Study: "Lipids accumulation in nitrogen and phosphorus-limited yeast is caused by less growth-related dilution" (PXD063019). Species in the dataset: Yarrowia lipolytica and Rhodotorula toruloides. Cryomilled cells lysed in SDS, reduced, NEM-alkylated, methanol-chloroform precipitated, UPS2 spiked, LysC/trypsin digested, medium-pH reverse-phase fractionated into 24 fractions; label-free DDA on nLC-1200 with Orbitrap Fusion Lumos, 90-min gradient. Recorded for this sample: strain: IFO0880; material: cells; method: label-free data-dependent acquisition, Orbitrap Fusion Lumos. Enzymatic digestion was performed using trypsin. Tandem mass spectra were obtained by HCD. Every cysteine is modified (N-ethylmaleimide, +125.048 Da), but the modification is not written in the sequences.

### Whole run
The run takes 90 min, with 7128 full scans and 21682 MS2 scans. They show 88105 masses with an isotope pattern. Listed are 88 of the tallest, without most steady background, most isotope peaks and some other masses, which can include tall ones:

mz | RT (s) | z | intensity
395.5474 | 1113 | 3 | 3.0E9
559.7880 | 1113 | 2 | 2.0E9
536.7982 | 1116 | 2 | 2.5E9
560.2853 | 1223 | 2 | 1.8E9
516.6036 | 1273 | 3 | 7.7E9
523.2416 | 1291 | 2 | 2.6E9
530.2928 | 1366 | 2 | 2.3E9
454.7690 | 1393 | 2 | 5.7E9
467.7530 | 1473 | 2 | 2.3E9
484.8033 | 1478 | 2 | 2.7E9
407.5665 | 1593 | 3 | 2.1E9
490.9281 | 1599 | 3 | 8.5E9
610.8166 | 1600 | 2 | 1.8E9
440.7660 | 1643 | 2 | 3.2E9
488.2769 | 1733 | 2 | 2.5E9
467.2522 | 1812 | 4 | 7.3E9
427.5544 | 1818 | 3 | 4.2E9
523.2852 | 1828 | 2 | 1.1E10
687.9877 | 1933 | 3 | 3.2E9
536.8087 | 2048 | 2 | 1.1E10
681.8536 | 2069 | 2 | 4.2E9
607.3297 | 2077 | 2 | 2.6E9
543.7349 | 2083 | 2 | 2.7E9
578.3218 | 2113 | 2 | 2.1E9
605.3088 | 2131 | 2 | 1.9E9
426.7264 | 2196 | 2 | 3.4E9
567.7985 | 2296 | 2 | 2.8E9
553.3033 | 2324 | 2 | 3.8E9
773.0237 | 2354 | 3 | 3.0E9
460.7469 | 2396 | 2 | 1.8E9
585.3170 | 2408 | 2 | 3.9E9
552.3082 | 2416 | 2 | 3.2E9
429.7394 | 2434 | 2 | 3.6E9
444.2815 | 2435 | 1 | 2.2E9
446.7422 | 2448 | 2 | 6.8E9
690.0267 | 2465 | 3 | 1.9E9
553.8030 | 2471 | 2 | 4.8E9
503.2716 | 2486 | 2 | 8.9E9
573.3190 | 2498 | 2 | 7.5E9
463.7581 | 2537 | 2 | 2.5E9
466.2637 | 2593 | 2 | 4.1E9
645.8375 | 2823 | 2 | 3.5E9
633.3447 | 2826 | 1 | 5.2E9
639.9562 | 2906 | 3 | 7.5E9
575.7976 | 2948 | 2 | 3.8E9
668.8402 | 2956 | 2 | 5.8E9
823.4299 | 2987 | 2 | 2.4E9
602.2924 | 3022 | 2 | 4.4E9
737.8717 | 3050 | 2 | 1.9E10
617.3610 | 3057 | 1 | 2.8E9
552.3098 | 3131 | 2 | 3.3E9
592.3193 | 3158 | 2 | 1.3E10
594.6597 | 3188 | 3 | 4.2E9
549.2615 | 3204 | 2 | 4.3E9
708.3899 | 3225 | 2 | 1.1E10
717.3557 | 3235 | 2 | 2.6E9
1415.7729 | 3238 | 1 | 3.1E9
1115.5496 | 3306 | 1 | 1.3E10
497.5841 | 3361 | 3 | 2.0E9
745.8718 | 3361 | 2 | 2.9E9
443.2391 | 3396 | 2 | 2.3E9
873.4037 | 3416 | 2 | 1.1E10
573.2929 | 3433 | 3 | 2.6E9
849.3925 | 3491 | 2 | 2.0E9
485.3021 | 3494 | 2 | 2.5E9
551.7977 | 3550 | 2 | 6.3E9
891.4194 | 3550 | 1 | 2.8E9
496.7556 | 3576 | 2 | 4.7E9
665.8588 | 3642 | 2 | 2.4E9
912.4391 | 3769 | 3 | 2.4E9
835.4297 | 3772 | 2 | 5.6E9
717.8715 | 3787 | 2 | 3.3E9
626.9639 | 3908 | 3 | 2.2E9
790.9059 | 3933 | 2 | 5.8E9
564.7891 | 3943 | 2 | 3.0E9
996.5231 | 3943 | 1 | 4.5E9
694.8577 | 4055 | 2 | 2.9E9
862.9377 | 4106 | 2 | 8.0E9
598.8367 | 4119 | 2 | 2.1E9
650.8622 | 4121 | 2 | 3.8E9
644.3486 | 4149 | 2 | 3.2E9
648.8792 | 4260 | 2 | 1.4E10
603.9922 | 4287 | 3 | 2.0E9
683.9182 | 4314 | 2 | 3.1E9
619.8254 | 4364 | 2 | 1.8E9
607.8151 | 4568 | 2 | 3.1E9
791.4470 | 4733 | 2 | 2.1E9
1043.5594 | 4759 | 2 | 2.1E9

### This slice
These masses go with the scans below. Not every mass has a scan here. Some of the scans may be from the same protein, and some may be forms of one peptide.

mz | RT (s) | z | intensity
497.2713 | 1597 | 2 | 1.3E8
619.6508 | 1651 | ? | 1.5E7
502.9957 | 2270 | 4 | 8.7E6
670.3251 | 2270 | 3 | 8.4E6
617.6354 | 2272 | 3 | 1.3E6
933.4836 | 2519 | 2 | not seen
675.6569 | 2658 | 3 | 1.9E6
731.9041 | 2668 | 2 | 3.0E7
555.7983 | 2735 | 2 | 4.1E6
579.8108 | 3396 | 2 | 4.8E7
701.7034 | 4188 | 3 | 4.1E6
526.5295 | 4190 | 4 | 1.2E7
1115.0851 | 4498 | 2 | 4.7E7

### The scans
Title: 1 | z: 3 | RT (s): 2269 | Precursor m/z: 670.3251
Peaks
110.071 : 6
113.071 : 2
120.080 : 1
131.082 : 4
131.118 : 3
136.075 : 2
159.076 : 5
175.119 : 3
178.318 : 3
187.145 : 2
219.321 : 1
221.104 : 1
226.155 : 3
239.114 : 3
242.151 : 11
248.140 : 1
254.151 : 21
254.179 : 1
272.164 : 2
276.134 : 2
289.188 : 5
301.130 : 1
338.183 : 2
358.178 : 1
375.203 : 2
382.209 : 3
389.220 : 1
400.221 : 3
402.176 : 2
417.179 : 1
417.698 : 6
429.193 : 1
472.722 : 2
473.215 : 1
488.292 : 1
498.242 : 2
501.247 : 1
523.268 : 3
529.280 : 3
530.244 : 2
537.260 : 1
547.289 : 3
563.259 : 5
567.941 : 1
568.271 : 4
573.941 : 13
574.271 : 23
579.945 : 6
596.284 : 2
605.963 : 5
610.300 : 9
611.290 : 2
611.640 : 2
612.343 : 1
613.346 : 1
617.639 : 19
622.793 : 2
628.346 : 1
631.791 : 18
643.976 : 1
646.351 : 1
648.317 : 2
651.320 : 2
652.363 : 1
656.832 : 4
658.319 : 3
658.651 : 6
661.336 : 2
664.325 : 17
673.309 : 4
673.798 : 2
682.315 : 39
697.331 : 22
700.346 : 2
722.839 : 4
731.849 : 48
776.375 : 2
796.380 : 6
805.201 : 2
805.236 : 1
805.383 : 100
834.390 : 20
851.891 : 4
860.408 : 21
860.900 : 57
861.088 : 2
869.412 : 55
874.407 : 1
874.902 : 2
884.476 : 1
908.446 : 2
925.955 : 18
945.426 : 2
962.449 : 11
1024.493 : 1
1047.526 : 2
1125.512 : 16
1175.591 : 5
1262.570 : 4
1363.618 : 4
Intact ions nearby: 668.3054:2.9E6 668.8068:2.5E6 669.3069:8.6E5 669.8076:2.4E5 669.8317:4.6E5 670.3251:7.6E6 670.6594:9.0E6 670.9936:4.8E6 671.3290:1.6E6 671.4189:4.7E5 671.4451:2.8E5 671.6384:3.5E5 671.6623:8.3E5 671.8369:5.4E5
Candidate: GTIQFVTHYQHSSGQYR
Estimated probability: 99%
From: Protein transport protein SEC23 (FGENESH: predicted gene_2.157, A0A0K3C8Z8)
Labelled peaks:
- 805.38: y13++
- 860.90: y14-NH3++
- 869.41: y14++
- 731.85: y12++
- 682.32: y11++
- 697.33: y6
- 254.15: b3-H2O
- 860.41: y14-H2O++
- 834.39: y7
- 617.64: y15+++
- 631.79: y10++
- 925.96: y15++
- 664.33: precursor-H2O+++
- 1125.51: y9
- 242.15: int(IQ)
- 962.45: y8
- 610.30: y5
- 796.38: y13-H2O++
- 417.70: y7++
- 579.95: y14+++
- 110.07: imm. H
- 563.26: y9++
- 159.08: b2
- 1175.59: b10
- 1363.62: y11
- 131.08: a2
- 722.84: y12-H2O++
- 1262.57: y10
- 656.83: b11++
- 673.31: y11-H2O++
- 523.27: y4
- 382.21: b4-H2O
- 239.11: int(TH)
- 529.28: b5-H2O
- 175.12: y1
- 547.29: b5
- 400.22: b4
- 272.16: b3
- 136.08: imm. Y
- 375.20: int(QFV)
- 472.72: y8-H2O++
- 648.32: b11-NH3++
- 338.18: y2
- 276.13: int(QF)
- 673.80: y11-NH3++
- 1047.53: b9
- 700.35: b12++
- 945.43: y8-NH3
- 651.32: y16+++
- 429.19: int(HYQ)
- 884.48: b8
- 646.35: b6
- 389.22: int(IQF)
- 628.35: b6-H2O
- 120.08: imm. F
- 248.14: int(QF-CO)
- 488.29: int(IQFV)
- 301.13: int(HY)
- 501.25: int(VTHY)
- 221.10: int(TH-H2O)
- 473.22: y8-NH3++

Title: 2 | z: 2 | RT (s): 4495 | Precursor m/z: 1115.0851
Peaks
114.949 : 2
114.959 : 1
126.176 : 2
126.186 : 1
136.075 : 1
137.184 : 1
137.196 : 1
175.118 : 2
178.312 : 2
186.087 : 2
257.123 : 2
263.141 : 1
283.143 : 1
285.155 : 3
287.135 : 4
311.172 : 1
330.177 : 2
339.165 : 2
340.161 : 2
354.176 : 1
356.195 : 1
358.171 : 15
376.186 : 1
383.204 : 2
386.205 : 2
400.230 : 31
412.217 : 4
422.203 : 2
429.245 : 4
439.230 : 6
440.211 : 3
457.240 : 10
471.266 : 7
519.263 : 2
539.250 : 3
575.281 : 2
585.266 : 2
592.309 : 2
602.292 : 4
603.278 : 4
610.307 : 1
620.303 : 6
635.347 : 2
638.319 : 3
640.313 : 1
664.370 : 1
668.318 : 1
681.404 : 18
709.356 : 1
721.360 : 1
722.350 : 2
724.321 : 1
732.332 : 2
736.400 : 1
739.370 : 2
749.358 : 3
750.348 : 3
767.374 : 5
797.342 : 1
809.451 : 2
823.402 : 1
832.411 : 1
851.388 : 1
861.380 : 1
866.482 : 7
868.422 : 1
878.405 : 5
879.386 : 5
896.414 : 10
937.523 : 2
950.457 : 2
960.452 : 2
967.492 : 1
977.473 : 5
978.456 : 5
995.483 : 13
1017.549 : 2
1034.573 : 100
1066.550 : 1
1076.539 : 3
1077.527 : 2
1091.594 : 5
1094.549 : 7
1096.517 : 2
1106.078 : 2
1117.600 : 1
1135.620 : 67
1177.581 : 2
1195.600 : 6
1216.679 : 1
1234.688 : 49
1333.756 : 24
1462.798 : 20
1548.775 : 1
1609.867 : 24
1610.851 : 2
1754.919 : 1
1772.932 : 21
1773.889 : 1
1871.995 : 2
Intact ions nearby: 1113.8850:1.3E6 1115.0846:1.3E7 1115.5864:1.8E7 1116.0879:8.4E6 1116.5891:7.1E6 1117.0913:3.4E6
Candidate: TANAVYFEVVTPAGQPLAPGAR
Estimated probability: 99%
From: Protein transport protein SEC23 (FGENESH: predicted gene_2.157, A0A0K3C8Z8)
Labelled peaks:
- 1034.57: y11
- 1135.62: y12
- 1234.69: y13
- 400.23: y4
- 1333.76: y14
- 1609.87: y16
- 1772.93: y17
- 1462.80: y15
- 681.40: y7
- 358.17: b4
- 995.48: b9
- 457.24: b5
- 896.41: b8
- 1094.55: b10
- 471.27: y5
- 866.48: y9
- 1195.60: b11
- 439.23: b5-H2O
- 620.30: b6
- 978.46: b9-NH3
- 879.39: b8-NH3
- 767.37: b7
- 977.47: b9-H2O
- 878.41: b8-H2O
- 287.14: b3
- 603.28: b6-NH3
- 429.25: a5
- 602.29: b6-H2O
- 750.35: b7-NH3
- 539.25: int(VYFE)
- 285.16: int(NAV)
- 1076.54: b10-H2O
- 440.21: b5-NH3
- 749.36: b7-H2O
- 937.52: y10
- 383.20: y4-NH3
- 340.16: b4-H2O
- 1177.58: b11-H2O
- 330.18: a4
- 1077.53: b10-NH3
- 1872.00: y18
- 592.31: a6
- 1106.08: precursor-H2O++
- 1017.55: y11-NH3
- 257.12: int(ANA)
- 175.12: y1
- 186.09: int(AN)
- 354.18: int(PAGQ)
- 967.49: a9
- 868.42: a8
- 1117.60: y12-H2O
- 1066.55: a10
- 1548.78: b15
- 136.08: imm. Y
- 1754.92: y17-H2O
- 376.19: int(FEV)
- 1216.68: y13-H2O
- 356.20: int(ANAV)

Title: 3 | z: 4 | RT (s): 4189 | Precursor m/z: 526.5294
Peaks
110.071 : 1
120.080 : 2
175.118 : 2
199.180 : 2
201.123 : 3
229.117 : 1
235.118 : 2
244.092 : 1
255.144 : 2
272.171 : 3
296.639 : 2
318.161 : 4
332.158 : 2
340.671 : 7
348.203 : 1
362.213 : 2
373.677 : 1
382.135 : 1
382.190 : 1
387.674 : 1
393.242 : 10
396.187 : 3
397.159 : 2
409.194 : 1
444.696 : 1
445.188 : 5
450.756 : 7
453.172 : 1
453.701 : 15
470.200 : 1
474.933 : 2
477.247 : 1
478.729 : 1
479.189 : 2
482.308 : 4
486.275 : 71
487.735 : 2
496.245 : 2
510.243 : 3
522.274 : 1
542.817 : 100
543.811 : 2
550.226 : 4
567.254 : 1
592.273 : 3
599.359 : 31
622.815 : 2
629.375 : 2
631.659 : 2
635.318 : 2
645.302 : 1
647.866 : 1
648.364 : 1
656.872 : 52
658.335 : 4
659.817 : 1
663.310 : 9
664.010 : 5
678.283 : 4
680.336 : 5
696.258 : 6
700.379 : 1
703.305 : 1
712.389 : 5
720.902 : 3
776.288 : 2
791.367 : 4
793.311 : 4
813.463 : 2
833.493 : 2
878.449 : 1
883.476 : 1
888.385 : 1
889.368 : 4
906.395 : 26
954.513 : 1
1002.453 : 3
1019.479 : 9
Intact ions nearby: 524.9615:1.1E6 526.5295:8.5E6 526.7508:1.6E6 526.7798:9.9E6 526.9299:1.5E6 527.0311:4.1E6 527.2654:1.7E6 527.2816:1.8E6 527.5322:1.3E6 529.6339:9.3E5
Candidate: LPHEDAQDLLADRFPLPR
Estimated probability: 99%
From: Protein transport protein SEC23 (FGENESH: predicted gene_2.157, A0A0K3C8Z8)
Labelled peaks:
- 542.82: y9++
- 486.28: y8++
- 656.87: y11++
- 599.36: y10++
- 906.40: b8
- 453.70: b8++
- 393.24: y6++
- 1019.48: b9
- 663.31: b6
- 450.76: y7++
- 664.01: y17+++
- 445.19: b8-NH3++
- 712.39: y12-NH3++
- 791.37: b7
- 550.23: int(PHEDA)
- 889.37: b8-NH3
- 678.28: int(PHEDAQ)
- 482.31: y4
- 396.19: b7++
- 1002.45: b9-NH3
- 720.90: y12++
- 201.12: int(DL-CO)
- 592.27: b5
- 510.24: b9++
- 272.17: y2
- 235.12: int(PH)
- 362.21: y9+++
- 255.14: y2-NH3
- 479.19: int(PHED)
- 631.66: y16+++
- 120.08: imm. F
- 332.16: b6++
- 296.64: b5++
- 629.38: y5
- 635.32: a6
- 175.12: y1
- 477.25: b4
- 888.39: b8-H2O
- 954.51: y8-NH3
- 453.17: int(HEDA)
- 659.82: b12++
- 648.36: y11-NH3++
- 382.14: int(HED)
- 647.87: y11-H2O++
- 348.20: b3
- 229.12: int(DL)
- 522.27: precursor-NH3++++
- 878.45: y15++
- 387.67: b7-NH3++
- 883.48: y7-NH3
- 110.07: imm. H
- 244.09: int(QD)
- 444.70: b8-H2O++
- 645.30: b6-H2O

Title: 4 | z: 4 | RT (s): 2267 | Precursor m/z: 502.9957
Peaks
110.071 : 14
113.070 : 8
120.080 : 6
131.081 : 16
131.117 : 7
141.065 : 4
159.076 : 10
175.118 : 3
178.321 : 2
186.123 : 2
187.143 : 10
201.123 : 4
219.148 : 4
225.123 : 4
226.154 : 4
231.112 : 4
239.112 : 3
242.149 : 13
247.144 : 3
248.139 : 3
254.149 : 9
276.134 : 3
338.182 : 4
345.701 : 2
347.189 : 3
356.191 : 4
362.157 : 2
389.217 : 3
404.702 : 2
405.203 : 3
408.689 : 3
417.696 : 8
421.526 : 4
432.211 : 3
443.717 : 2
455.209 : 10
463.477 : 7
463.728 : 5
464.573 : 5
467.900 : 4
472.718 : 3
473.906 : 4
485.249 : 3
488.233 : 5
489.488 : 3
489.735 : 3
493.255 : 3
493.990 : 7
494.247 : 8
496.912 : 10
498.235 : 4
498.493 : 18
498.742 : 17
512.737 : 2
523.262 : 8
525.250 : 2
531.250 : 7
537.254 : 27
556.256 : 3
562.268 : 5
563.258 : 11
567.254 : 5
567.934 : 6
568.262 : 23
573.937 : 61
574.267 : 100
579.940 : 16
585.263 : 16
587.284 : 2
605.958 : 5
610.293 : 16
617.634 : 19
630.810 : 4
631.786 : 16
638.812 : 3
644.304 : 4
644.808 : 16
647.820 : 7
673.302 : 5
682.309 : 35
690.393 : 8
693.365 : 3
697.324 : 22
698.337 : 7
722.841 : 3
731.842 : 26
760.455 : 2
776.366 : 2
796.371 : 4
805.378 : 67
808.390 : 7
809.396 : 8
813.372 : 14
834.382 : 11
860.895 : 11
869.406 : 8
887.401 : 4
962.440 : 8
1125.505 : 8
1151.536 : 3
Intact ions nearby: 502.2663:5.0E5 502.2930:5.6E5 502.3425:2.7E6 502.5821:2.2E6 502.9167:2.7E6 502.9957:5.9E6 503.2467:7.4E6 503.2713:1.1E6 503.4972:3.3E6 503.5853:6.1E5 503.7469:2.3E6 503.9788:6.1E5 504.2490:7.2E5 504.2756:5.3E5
Same neutral mass as scan 1, at another charge and at about the same time. The peaks in common include scan 1's y9++, y10++, y11++, y12++, y13++, y14++, y14+++ and y15+++.
Candidate: GTIQFVTHYQHSSGQYR
Estimated probability: 99%
From: Protein transport protein SEC23 (FGENESH: predicted gene_2.157, A0A0K3C8Z8)
Labelled peaks:
- 805.38: y13++
- 682.31: y11++
- 537.25: y13+++
- 731.84: y12++
- 697.32: y6
- 617.63: y15+++
- 498.49: precursor-H2O++++
- 498.74: precursor-NH3++++
- 631.79: y10++
- 579.94: y14+++
- 610.29: y5
- 131.08: a2
- 110.07: imm. H
- 242.15: int(IQ)
- 834.38: y7
- 860.90: y14-NH3++
- 563.26: y9++
- 455.21: y11+++
- 159.08: b2
- 254.15: b3-H2O
- 1125.51: y9
- 962.44: y8
- 417.70: y7++
- 523.26: y4
- 869.41: y14++
- 647.82: b11-H2O++
- 463.48: y15++++
- 120.08: imm. F
- 463.73: y15++++ isotope
- 673.30: y11-H2O++
- 488.23: y12+++
- 796.37: y13-H2O++
- 141.07: b2-H2O
- 201.12: int(VT)
- 338.18: y2
- 421.53: y10+++
- 219.15: int(FV-CO)
- 248.14: int(QF-CO)
- 276.13: int(QF)
- 239.11: int(TH)
- 485.25: int(FVTH)
- 722.84: y12-H2O++
- 175.12: y1
- 408.69: y7-H2O++
- 247.14: int(FV)
- 389.22: int(IQF)
- 472.72: y8-H2O++

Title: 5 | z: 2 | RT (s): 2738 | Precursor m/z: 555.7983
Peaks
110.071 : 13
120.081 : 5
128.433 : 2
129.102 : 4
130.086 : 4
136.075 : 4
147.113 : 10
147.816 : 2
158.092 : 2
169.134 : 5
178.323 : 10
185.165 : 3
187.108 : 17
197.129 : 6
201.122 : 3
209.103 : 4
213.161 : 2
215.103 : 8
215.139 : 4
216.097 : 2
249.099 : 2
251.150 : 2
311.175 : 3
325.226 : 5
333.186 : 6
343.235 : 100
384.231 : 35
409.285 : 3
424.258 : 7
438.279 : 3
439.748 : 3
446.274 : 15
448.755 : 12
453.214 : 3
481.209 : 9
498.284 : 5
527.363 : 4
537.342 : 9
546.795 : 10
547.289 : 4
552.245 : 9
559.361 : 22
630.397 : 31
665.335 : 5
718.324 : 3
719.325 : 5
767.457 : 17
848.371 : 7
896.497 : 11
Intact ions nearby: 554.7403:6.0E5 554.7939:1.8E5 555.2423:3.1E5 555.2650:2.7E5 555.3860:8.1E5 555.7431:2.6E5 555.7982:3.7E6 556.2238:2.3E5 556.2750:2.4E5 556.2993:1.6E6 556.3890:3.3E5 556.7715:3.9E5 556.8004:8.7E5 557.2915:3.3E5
Candidate: DVEHALLTGR
Estimated probability: 99%
From: Glycylpeptide N-tetradecanoyltransferase (AAT19DRAFT_15158, A0A2T0A6E8)
Labelled peaks:
- 384.23: y7++
- 630.40: y6
- 559.36: y5
- 767.46: y7
- 187.11: a2
- 446.27: y4
- 110.07: imm. H
- 448.76: y8++
- 896.50: y8
- 546.80: precursor-H2O++
- 552.25: b5
- 481.21: b4
- 215.10: b2
- 197.13: int(LT-H2O)
- 333.19: y3
- 665.34: b6
- 498.28: y9++
- 547.29: precursor-NH3++
- 209.10: int(HA)
- 215.14: int(LT)
- 439.75: y8-H2O++
- 453.21: a4
- 158.09: y1-NH3

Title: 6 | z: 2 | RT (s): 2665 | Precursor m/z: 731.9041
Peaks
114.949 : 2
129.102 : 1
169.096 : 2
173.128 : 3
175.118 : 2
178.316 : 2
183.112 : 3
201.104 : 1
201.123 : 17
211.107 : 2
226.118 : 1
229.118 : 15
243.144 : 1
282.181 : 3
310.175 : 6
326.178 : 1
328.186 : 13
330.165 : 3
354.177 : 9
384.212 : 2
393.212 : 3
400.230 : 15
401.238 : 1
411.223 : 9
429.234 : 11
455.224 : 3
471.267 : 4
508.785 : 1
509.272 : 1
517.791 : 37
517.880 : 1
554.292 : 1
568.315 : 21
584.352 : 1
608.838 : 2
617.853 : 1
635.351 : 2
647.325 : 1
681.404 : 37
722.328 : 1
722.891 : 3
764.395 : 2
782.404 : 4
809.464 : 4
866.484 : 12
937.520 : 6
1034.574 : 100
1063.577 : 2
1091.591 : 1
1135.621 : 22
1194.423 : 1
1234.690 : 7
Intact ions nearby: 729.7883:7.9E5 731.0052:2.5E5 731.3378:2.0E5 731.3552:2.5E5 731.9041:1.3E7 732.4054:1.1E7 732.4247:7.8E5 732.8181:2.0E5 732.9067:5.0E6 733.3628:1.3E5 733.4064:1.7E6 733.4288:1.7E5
Relative to scan 2, this peptide measures about 766.36 Da lighter. Recurring here: scan 2's y4, y5, y7, y9, y10, y11, y12 and y13. Moved by the same mass: that scan's b9 to 229.12 (b2 here), b10 to 328.19 (b3 here), b11 to 429.23 (b4 here), b15 to 782.40 (b8 here).
Candidate: EVVTPAGQPLAPGAR
Estimated probability: 99%
From: Protein transport protein SEC23 (FGENESH: predicted gene_2.157, A0A0K3C8Z8)
Labelled peaks:
- 1034.57: y11
- 517.79: y11++
- 681.40: y7
- 1135.62: y12
- 568.32: y12++
- 201.12: a2
- 229.12: b2
- 400.23: y4
- 328.19: b3
- 866.48: y9
- 429.23: b4
- 354.18: int(PAGQ)
- 411.22: b4-H2O
- 1234.69: y13
- 937.52: y10
- 310.18: b3-H2O
- 809.46: y8
- 782.40: b8
- 471.27: y5
- 282.18: int(PLA)
- 211.11: b2-H2O
- 764.40: b8-H2O
- 175.12: y1
- 608.84: y13-H2O++
- 169.10: int(PA)
- 1063.58: b11
- 226.12: int(QP)
- 617.85: y13++
- 509.27: y11-NH3++
- 584.35: y6
- 401.24: a4

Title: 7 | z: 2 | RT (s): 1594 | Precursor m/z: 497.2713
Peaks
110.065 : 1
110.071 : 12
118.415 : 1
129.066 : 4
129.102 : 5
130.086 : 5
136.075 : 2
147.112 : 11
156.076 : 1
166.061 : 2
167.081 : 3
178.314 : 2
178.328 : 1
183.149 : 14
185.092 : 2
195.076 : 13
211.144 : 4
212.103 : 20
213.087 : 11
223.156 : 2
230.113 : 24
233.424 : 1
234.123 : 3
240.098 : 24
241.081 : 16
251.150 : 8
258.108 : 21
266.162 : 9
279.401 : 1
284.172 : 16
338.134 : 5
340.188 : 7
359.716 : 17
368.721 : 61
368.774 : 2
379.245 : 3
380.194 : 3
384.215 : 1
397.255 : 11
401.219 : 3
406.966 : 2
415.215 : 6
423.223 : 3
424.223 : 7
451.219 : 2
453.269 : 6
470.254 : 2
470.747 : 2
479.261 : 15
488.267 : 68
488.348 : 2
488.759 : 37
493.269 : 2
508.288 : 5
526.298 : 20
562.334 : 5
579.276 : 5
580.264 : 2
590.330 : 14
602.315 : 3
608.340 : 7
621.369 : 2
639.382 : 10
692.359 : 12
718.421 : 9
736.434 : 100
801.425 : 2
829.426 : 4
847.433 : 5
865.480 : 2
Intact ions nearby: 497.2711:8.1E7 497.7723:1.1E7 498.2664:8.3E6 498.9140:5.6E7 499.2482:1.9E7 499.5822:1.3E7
Candidate: QEPIELHK
Estimated probability: 99%
From: Glycylpeptide N-tetradecanoyltransferase (AAT19DRAFT_15158, A0A2T0A6E8)
Labelled peaks:
- 736.43: y6
- 488.27: precursor-H2O++
- 368.72: y6++
- 488.76: precursor-NH3++
- 230.11: a2
- 240.10: b2-H2O
- 258.11: b2
- 526.30: y4
- 359.72: y6-H2O++
- 284.17: y2
- 241.08: b2-NH3
- 183.15: int(PI-CO)
- 590.33: int(PIELH)
- 110.07: imm. H
- 692.36: b6-H2O
- 397.26: y3
- 147.11: y1
- 639.38: y5
- 718.42: y6-H2O
- 266.16: y2-H2O
- 251.15: int(LH)
- 424.22: b7++
- 340.19: int(EPI)
- 415.22: b7-H2O++
- 453.27: int(PIEL)
- 129.10: y1-H2O
- 579.28: b5-H2O
- 508.29: y4-H2O
- 130.09: y1-NH3
- 847.43: b7
- 338.13: b3-NH3
- 211.14: int(PI)
- 829.43: b7-H2O
- 380.19: int(ELH)
- 379.25: y3-H2O
- 621.37: y5-H2O
- 451.22: b4-NH3
- 865.48: y7
- 223.16: int(LH-CO)
- 580.26: b5-NH3

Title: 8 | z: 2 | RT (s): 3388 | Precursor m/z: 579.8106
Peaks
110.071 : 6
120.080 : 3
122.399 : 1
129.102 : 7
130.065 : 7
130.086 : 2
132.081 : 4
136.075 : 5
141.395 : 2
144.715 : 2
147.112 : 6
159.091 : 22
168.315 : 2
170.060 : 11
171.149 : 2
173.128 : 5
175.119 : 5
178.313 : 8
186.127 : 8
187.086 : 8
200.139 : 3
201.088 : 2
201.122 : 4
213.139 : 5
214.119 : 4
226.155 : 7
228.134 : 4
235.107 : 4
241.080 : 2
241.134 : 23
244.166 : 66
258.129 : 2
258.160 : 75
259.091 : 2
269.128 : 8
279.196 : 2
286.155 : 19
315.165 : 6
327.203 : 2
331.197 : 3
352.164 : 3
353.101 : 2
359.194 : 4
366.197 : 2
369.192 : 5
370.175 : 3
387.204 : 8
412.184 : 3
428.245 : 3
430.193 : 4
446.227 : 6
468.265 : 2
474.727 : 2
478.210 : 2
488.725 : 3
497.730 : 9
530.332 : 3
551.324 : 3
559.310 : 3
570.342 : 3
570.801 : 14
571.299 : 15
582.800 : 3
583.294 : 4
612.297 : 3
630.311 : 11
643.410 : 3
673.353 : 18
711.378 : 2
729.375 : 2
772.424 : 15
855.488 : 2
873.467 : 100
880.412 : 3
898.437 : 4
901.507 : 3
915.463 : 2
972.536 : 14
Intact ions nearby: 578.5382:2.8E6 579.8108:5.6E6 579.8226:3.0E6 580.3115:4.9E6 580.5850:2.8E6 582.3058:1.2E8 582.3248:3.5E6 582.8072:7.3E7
Candidate: WVTVNLSDPK
Estimated probability: 99%
From: Glycylpeptide N-tetradecanoyltransferase (AAT19DRAFT_15158, A0A2T0A6E8)
Labelled peaks:
- 873.47: y8
- 258.16: a2
- 244.17: y2
- 159.09: imm. W
- 286.16: b2
- 673.35: y6
- 571.30: precursor-NH3++
- 772.42: y7
- 972.54: y9
- 570.80: precursor-H2O++
- 387.20: b3
- 226.16: y2-H2O
- 129.10: y1-H2O
- 315.17: int(TVN)
- 147.11: y1
- 446.23: y4
- 369.19: b3-H2O
- 173.13: int(VT-CO)
- 430.19: int(NLSD)
- 359.19: y3
- 214.12: int(VN)
- 898.44: b8-NH3
- 228.13: int(NL)
- 583.29: b5-NH3
- 201.12: int(VT)
- 559.31: y5
- 200.14: int(NL-CO)
- 327.20: int(VNL)
- 468.27: b4-H2O
- 915.46: b8
- 130.09: y1-NH3

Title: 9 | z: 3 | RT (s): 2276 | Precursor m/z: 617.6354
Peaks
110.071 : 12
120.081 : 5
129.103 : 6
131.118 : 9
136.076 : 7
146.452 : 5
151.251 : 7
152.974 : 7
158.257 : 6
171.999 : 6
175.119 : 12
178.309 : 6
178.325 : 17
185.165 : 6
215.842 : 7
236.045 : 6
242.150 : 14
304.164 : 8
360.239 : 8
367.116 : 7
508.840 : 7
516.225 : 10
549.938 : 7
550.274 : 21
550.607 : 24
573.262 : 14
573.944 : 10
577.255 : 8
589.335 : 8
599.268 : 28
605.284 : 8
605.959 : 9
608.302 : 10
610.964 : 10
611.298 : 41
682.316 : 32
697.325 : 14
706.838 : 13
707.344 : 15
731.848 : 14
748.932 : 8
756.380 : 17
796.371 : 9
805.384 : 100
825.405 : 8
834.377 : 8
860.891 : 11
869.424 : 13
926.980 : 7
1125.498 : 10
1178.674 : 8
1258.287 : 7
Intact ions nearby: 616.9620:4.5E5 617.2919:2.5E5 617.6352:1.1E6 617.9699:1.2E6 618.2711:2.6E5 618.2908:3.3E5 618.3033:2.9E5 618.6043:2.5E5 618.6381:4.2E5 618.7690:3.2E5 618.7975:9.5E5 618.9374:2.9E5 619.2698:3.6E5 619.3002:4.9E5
Against scan 1, this peptide measures about 158.07 Da lighter. The peaks in common include scan 1's y1, y6, y7, y9, y11++, y12++, y13++ and y14++. Shifted by that mass: that scan's b4 to 242.15 (b2 here).
Candidate: IQFVTHYQHSSGQYR
Estimated probability: 99%
From: Protein transport protein SEC23 (FGENESH: predicted gene_2.157, A0A0K3C8Z8)
Labelled peaks:
- 805.38: y13++
- 682.32: y11++
- 731.85: y12++
- 697.33: y6
- 242.15: b2
- 869.42: y14++
- 175.12: y1
- 110.07: imm. H
- 860.89: y14-NH3++
- 1125.50: y9
- 796.37: y13-H2O++
- 834.38: y7
- 589.34: b5
- 136.08: imm. Y
- 120.08: imm. F

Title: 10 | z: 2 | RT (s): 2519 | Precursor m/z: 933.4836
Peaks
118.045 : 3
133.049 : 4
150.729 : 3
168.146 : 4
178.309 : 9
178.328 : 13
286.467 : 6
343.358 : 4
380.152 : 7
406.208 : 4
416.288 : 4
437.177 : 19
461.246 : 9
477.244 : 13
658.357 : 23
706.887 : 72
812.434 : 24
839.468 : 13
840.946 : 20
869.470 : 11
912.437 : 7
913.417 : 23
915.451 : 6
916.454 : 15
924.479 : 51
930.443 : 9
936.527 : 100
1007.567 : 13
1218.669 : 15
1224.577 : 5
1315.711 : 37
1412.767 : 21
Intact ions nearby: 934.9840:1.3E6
Candidate: QGGPGGPPPNAPPPALSGAAR
Estimated probability: 99%
From: Protein transport protein SEC23 (FGENESH: predicted gene_2.157, A0A0K3C8Z8)
Labelled peaks:
- 936.53: y10
- 706.89: y15++
- 924.48: precursor-H2O++
- 1315.71: y14
- 812.43: y18++
- 658.36: y14++
- 913.42: b11-NH3
- 1412.77: y15
- 840.95: y19++
- 437.18: b6-NH3
- 1218.67: y13
- 1007.57: y11
- 839.47: y9
- 477.24: int(PPPNA)
- 930.44: b11
- 461.25: y5
- 380.15: b5-NH3
- 912.44: b11-H2O
- 406.21: int(PPPN)

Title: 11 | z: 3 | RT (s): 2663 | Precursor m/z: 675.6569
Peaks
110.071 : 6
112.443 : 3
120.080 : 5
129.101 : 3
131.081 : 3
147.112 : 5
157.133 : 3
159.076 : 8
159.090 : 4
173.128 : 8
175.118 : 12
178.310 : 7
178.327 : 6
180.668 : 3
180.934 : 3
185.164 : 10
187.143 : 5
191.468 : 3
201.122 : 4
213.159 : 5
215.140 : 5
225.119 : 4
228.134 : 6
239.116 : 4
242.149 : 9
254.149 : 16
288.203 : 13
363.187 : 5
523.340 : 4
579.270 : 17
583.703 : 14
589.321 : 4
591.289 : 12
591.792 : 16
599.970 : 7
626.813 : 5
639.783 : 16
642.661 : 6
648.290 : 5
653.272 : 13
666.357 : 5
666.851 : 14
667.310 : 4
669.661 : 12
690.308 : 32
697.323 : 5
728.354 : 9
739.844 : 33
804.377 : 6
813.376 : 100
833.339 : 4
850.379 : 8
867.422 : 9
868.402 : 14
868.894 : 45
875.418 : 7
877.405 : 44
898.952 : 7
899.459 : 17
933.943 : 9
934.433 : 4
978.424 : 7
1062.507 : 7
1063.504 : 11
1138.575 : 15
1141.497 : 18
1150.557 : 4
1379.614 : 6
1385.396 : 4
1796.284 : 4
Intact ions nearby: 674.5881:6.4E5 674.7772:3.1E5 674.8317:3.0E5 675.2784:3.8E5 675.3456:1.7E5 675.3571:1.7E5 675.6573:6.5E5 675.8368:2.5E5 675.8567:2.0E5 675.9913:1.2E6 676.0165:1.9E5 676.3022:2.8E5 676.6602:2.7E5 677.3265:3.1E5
Relative to scan 4, this peptide measures about 16.00 Da heavier. Shared peaks include scan 4's b2, y1 and y6. Moved by the same mass, divided by the ion's charge: scan 4's y7 to 850.38, y8 to 978.42, y9 to 1141.50, y10++ to 639.78, y11++ to 690.31.
Candidate: GTIQFVTHYQH(ox)SSGQYR
Estimated probability: 90%
From: Protein transport protein SEC23 (FGENESH: predicted gene_2.157, A0A0K3C8Z8)
Labelled peaks:
- 813.38: y13++
- 868.89: y14-NH3++
- 877.41: y14++
- 739.84: y12++
- 690.31: y11++
- 1141.50: y9
- 254.15: b3-H2O
- 639.78: y10++
- 868.40: y14-H2O++
- 669.66: precursor-H2O+++
- 175.12: y1
- 242.15: int(IQ)
- 933.94: y15++
- 867.42: b8-NH3
- 173.13: int(VT-CO)
- 159.08: b2
- 850.38: y7
- 978.42: y8
- 1379.61: y11
- 804.38: y13-H2O++
- 110.07: imm. H
- 697.32: y6
- 187.14: int(TI-CO)
- 120.08: imm. F
- 215.14: int(TI)
- 201.12: int(VT)
- 833.34: y7-NH3
- 239.12: int(TH)
- 131.08: a2

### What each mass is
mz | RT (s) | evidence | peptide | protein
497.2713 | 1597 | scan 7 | QEPIELHK | Glycylpeptide N-tetradecanoyltransferase (A0A2T0A6E8)
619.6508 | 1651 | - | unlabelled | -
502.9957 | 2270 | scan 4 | GTIQFVTHYQHSSGQYR | Protein transport protein SEC23 (A0A0K3C8Z8)
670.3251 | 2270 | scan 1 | GTIQFVTHYQHSSGQYR | Protein transport protein SEC23 (A0A0K3C8Z8)
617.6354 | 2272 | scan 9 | IQFVTHYQHSSGQYR | Protein transport protein SEC23 (A0A0K3C8Z8)
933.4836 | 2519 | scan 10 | QGGPGGPPPNAPPPALSGAAR | Protein transport protein SEC23 (A0A0K3C8Z8)
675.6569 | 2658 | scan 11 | GTIQFVTHYQH(ox)SSGQYR | Protein transport protein SEC23 (A0A0K3C8Z8)
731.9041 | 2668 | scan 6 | EVVTPAGQPLAPGAR | Protein transport protein SEC23 (A0A0K3C8Z8)
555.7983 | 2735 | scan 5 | DVEHALLTGR | Glycylpeptide N-tetradecanoyltransferase (A0A2T0A6E8)
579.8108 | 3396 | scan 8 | WVTVNLSDPK | Glycylpeptide N-tetradecanoyltransferase (A0A2T0A6E8)
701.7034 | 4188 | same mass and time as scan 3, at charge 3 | LPHEDAQDLLADRFPLPR | Protein transport protein SEC23 (A0A0K3C8Z8)
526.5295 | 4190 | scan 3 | LPHEDAQDLLADRFPLPR | Protein transport protein SEC23 (A0A0K3C8Z8)
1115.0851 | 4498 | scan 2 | TANAVYFEVVTPAGQPLAPGAR | Protein transport protein SEC23 (A0A0K3C8Z8)

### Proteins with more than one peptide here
- Scans 1, 2, 3, 4, 6, 9, 10 and 11: 6 peptides of Protein transport protein SEC23 (FGENESH: predicted gene_2.157, A0A0K3C8Z8). These scans cover residues 212-232, 459-497 and 689-706 of its 768 residues.
- Scans 5, 7 and 8: 3 peptides of Glycylpeptide N-tetradecanoyltransferase (AAT19DRAFT_15158, A0A2T0A6E8). These scans cover residues 228-235, 239-248 and 451-460 of its 641 residues.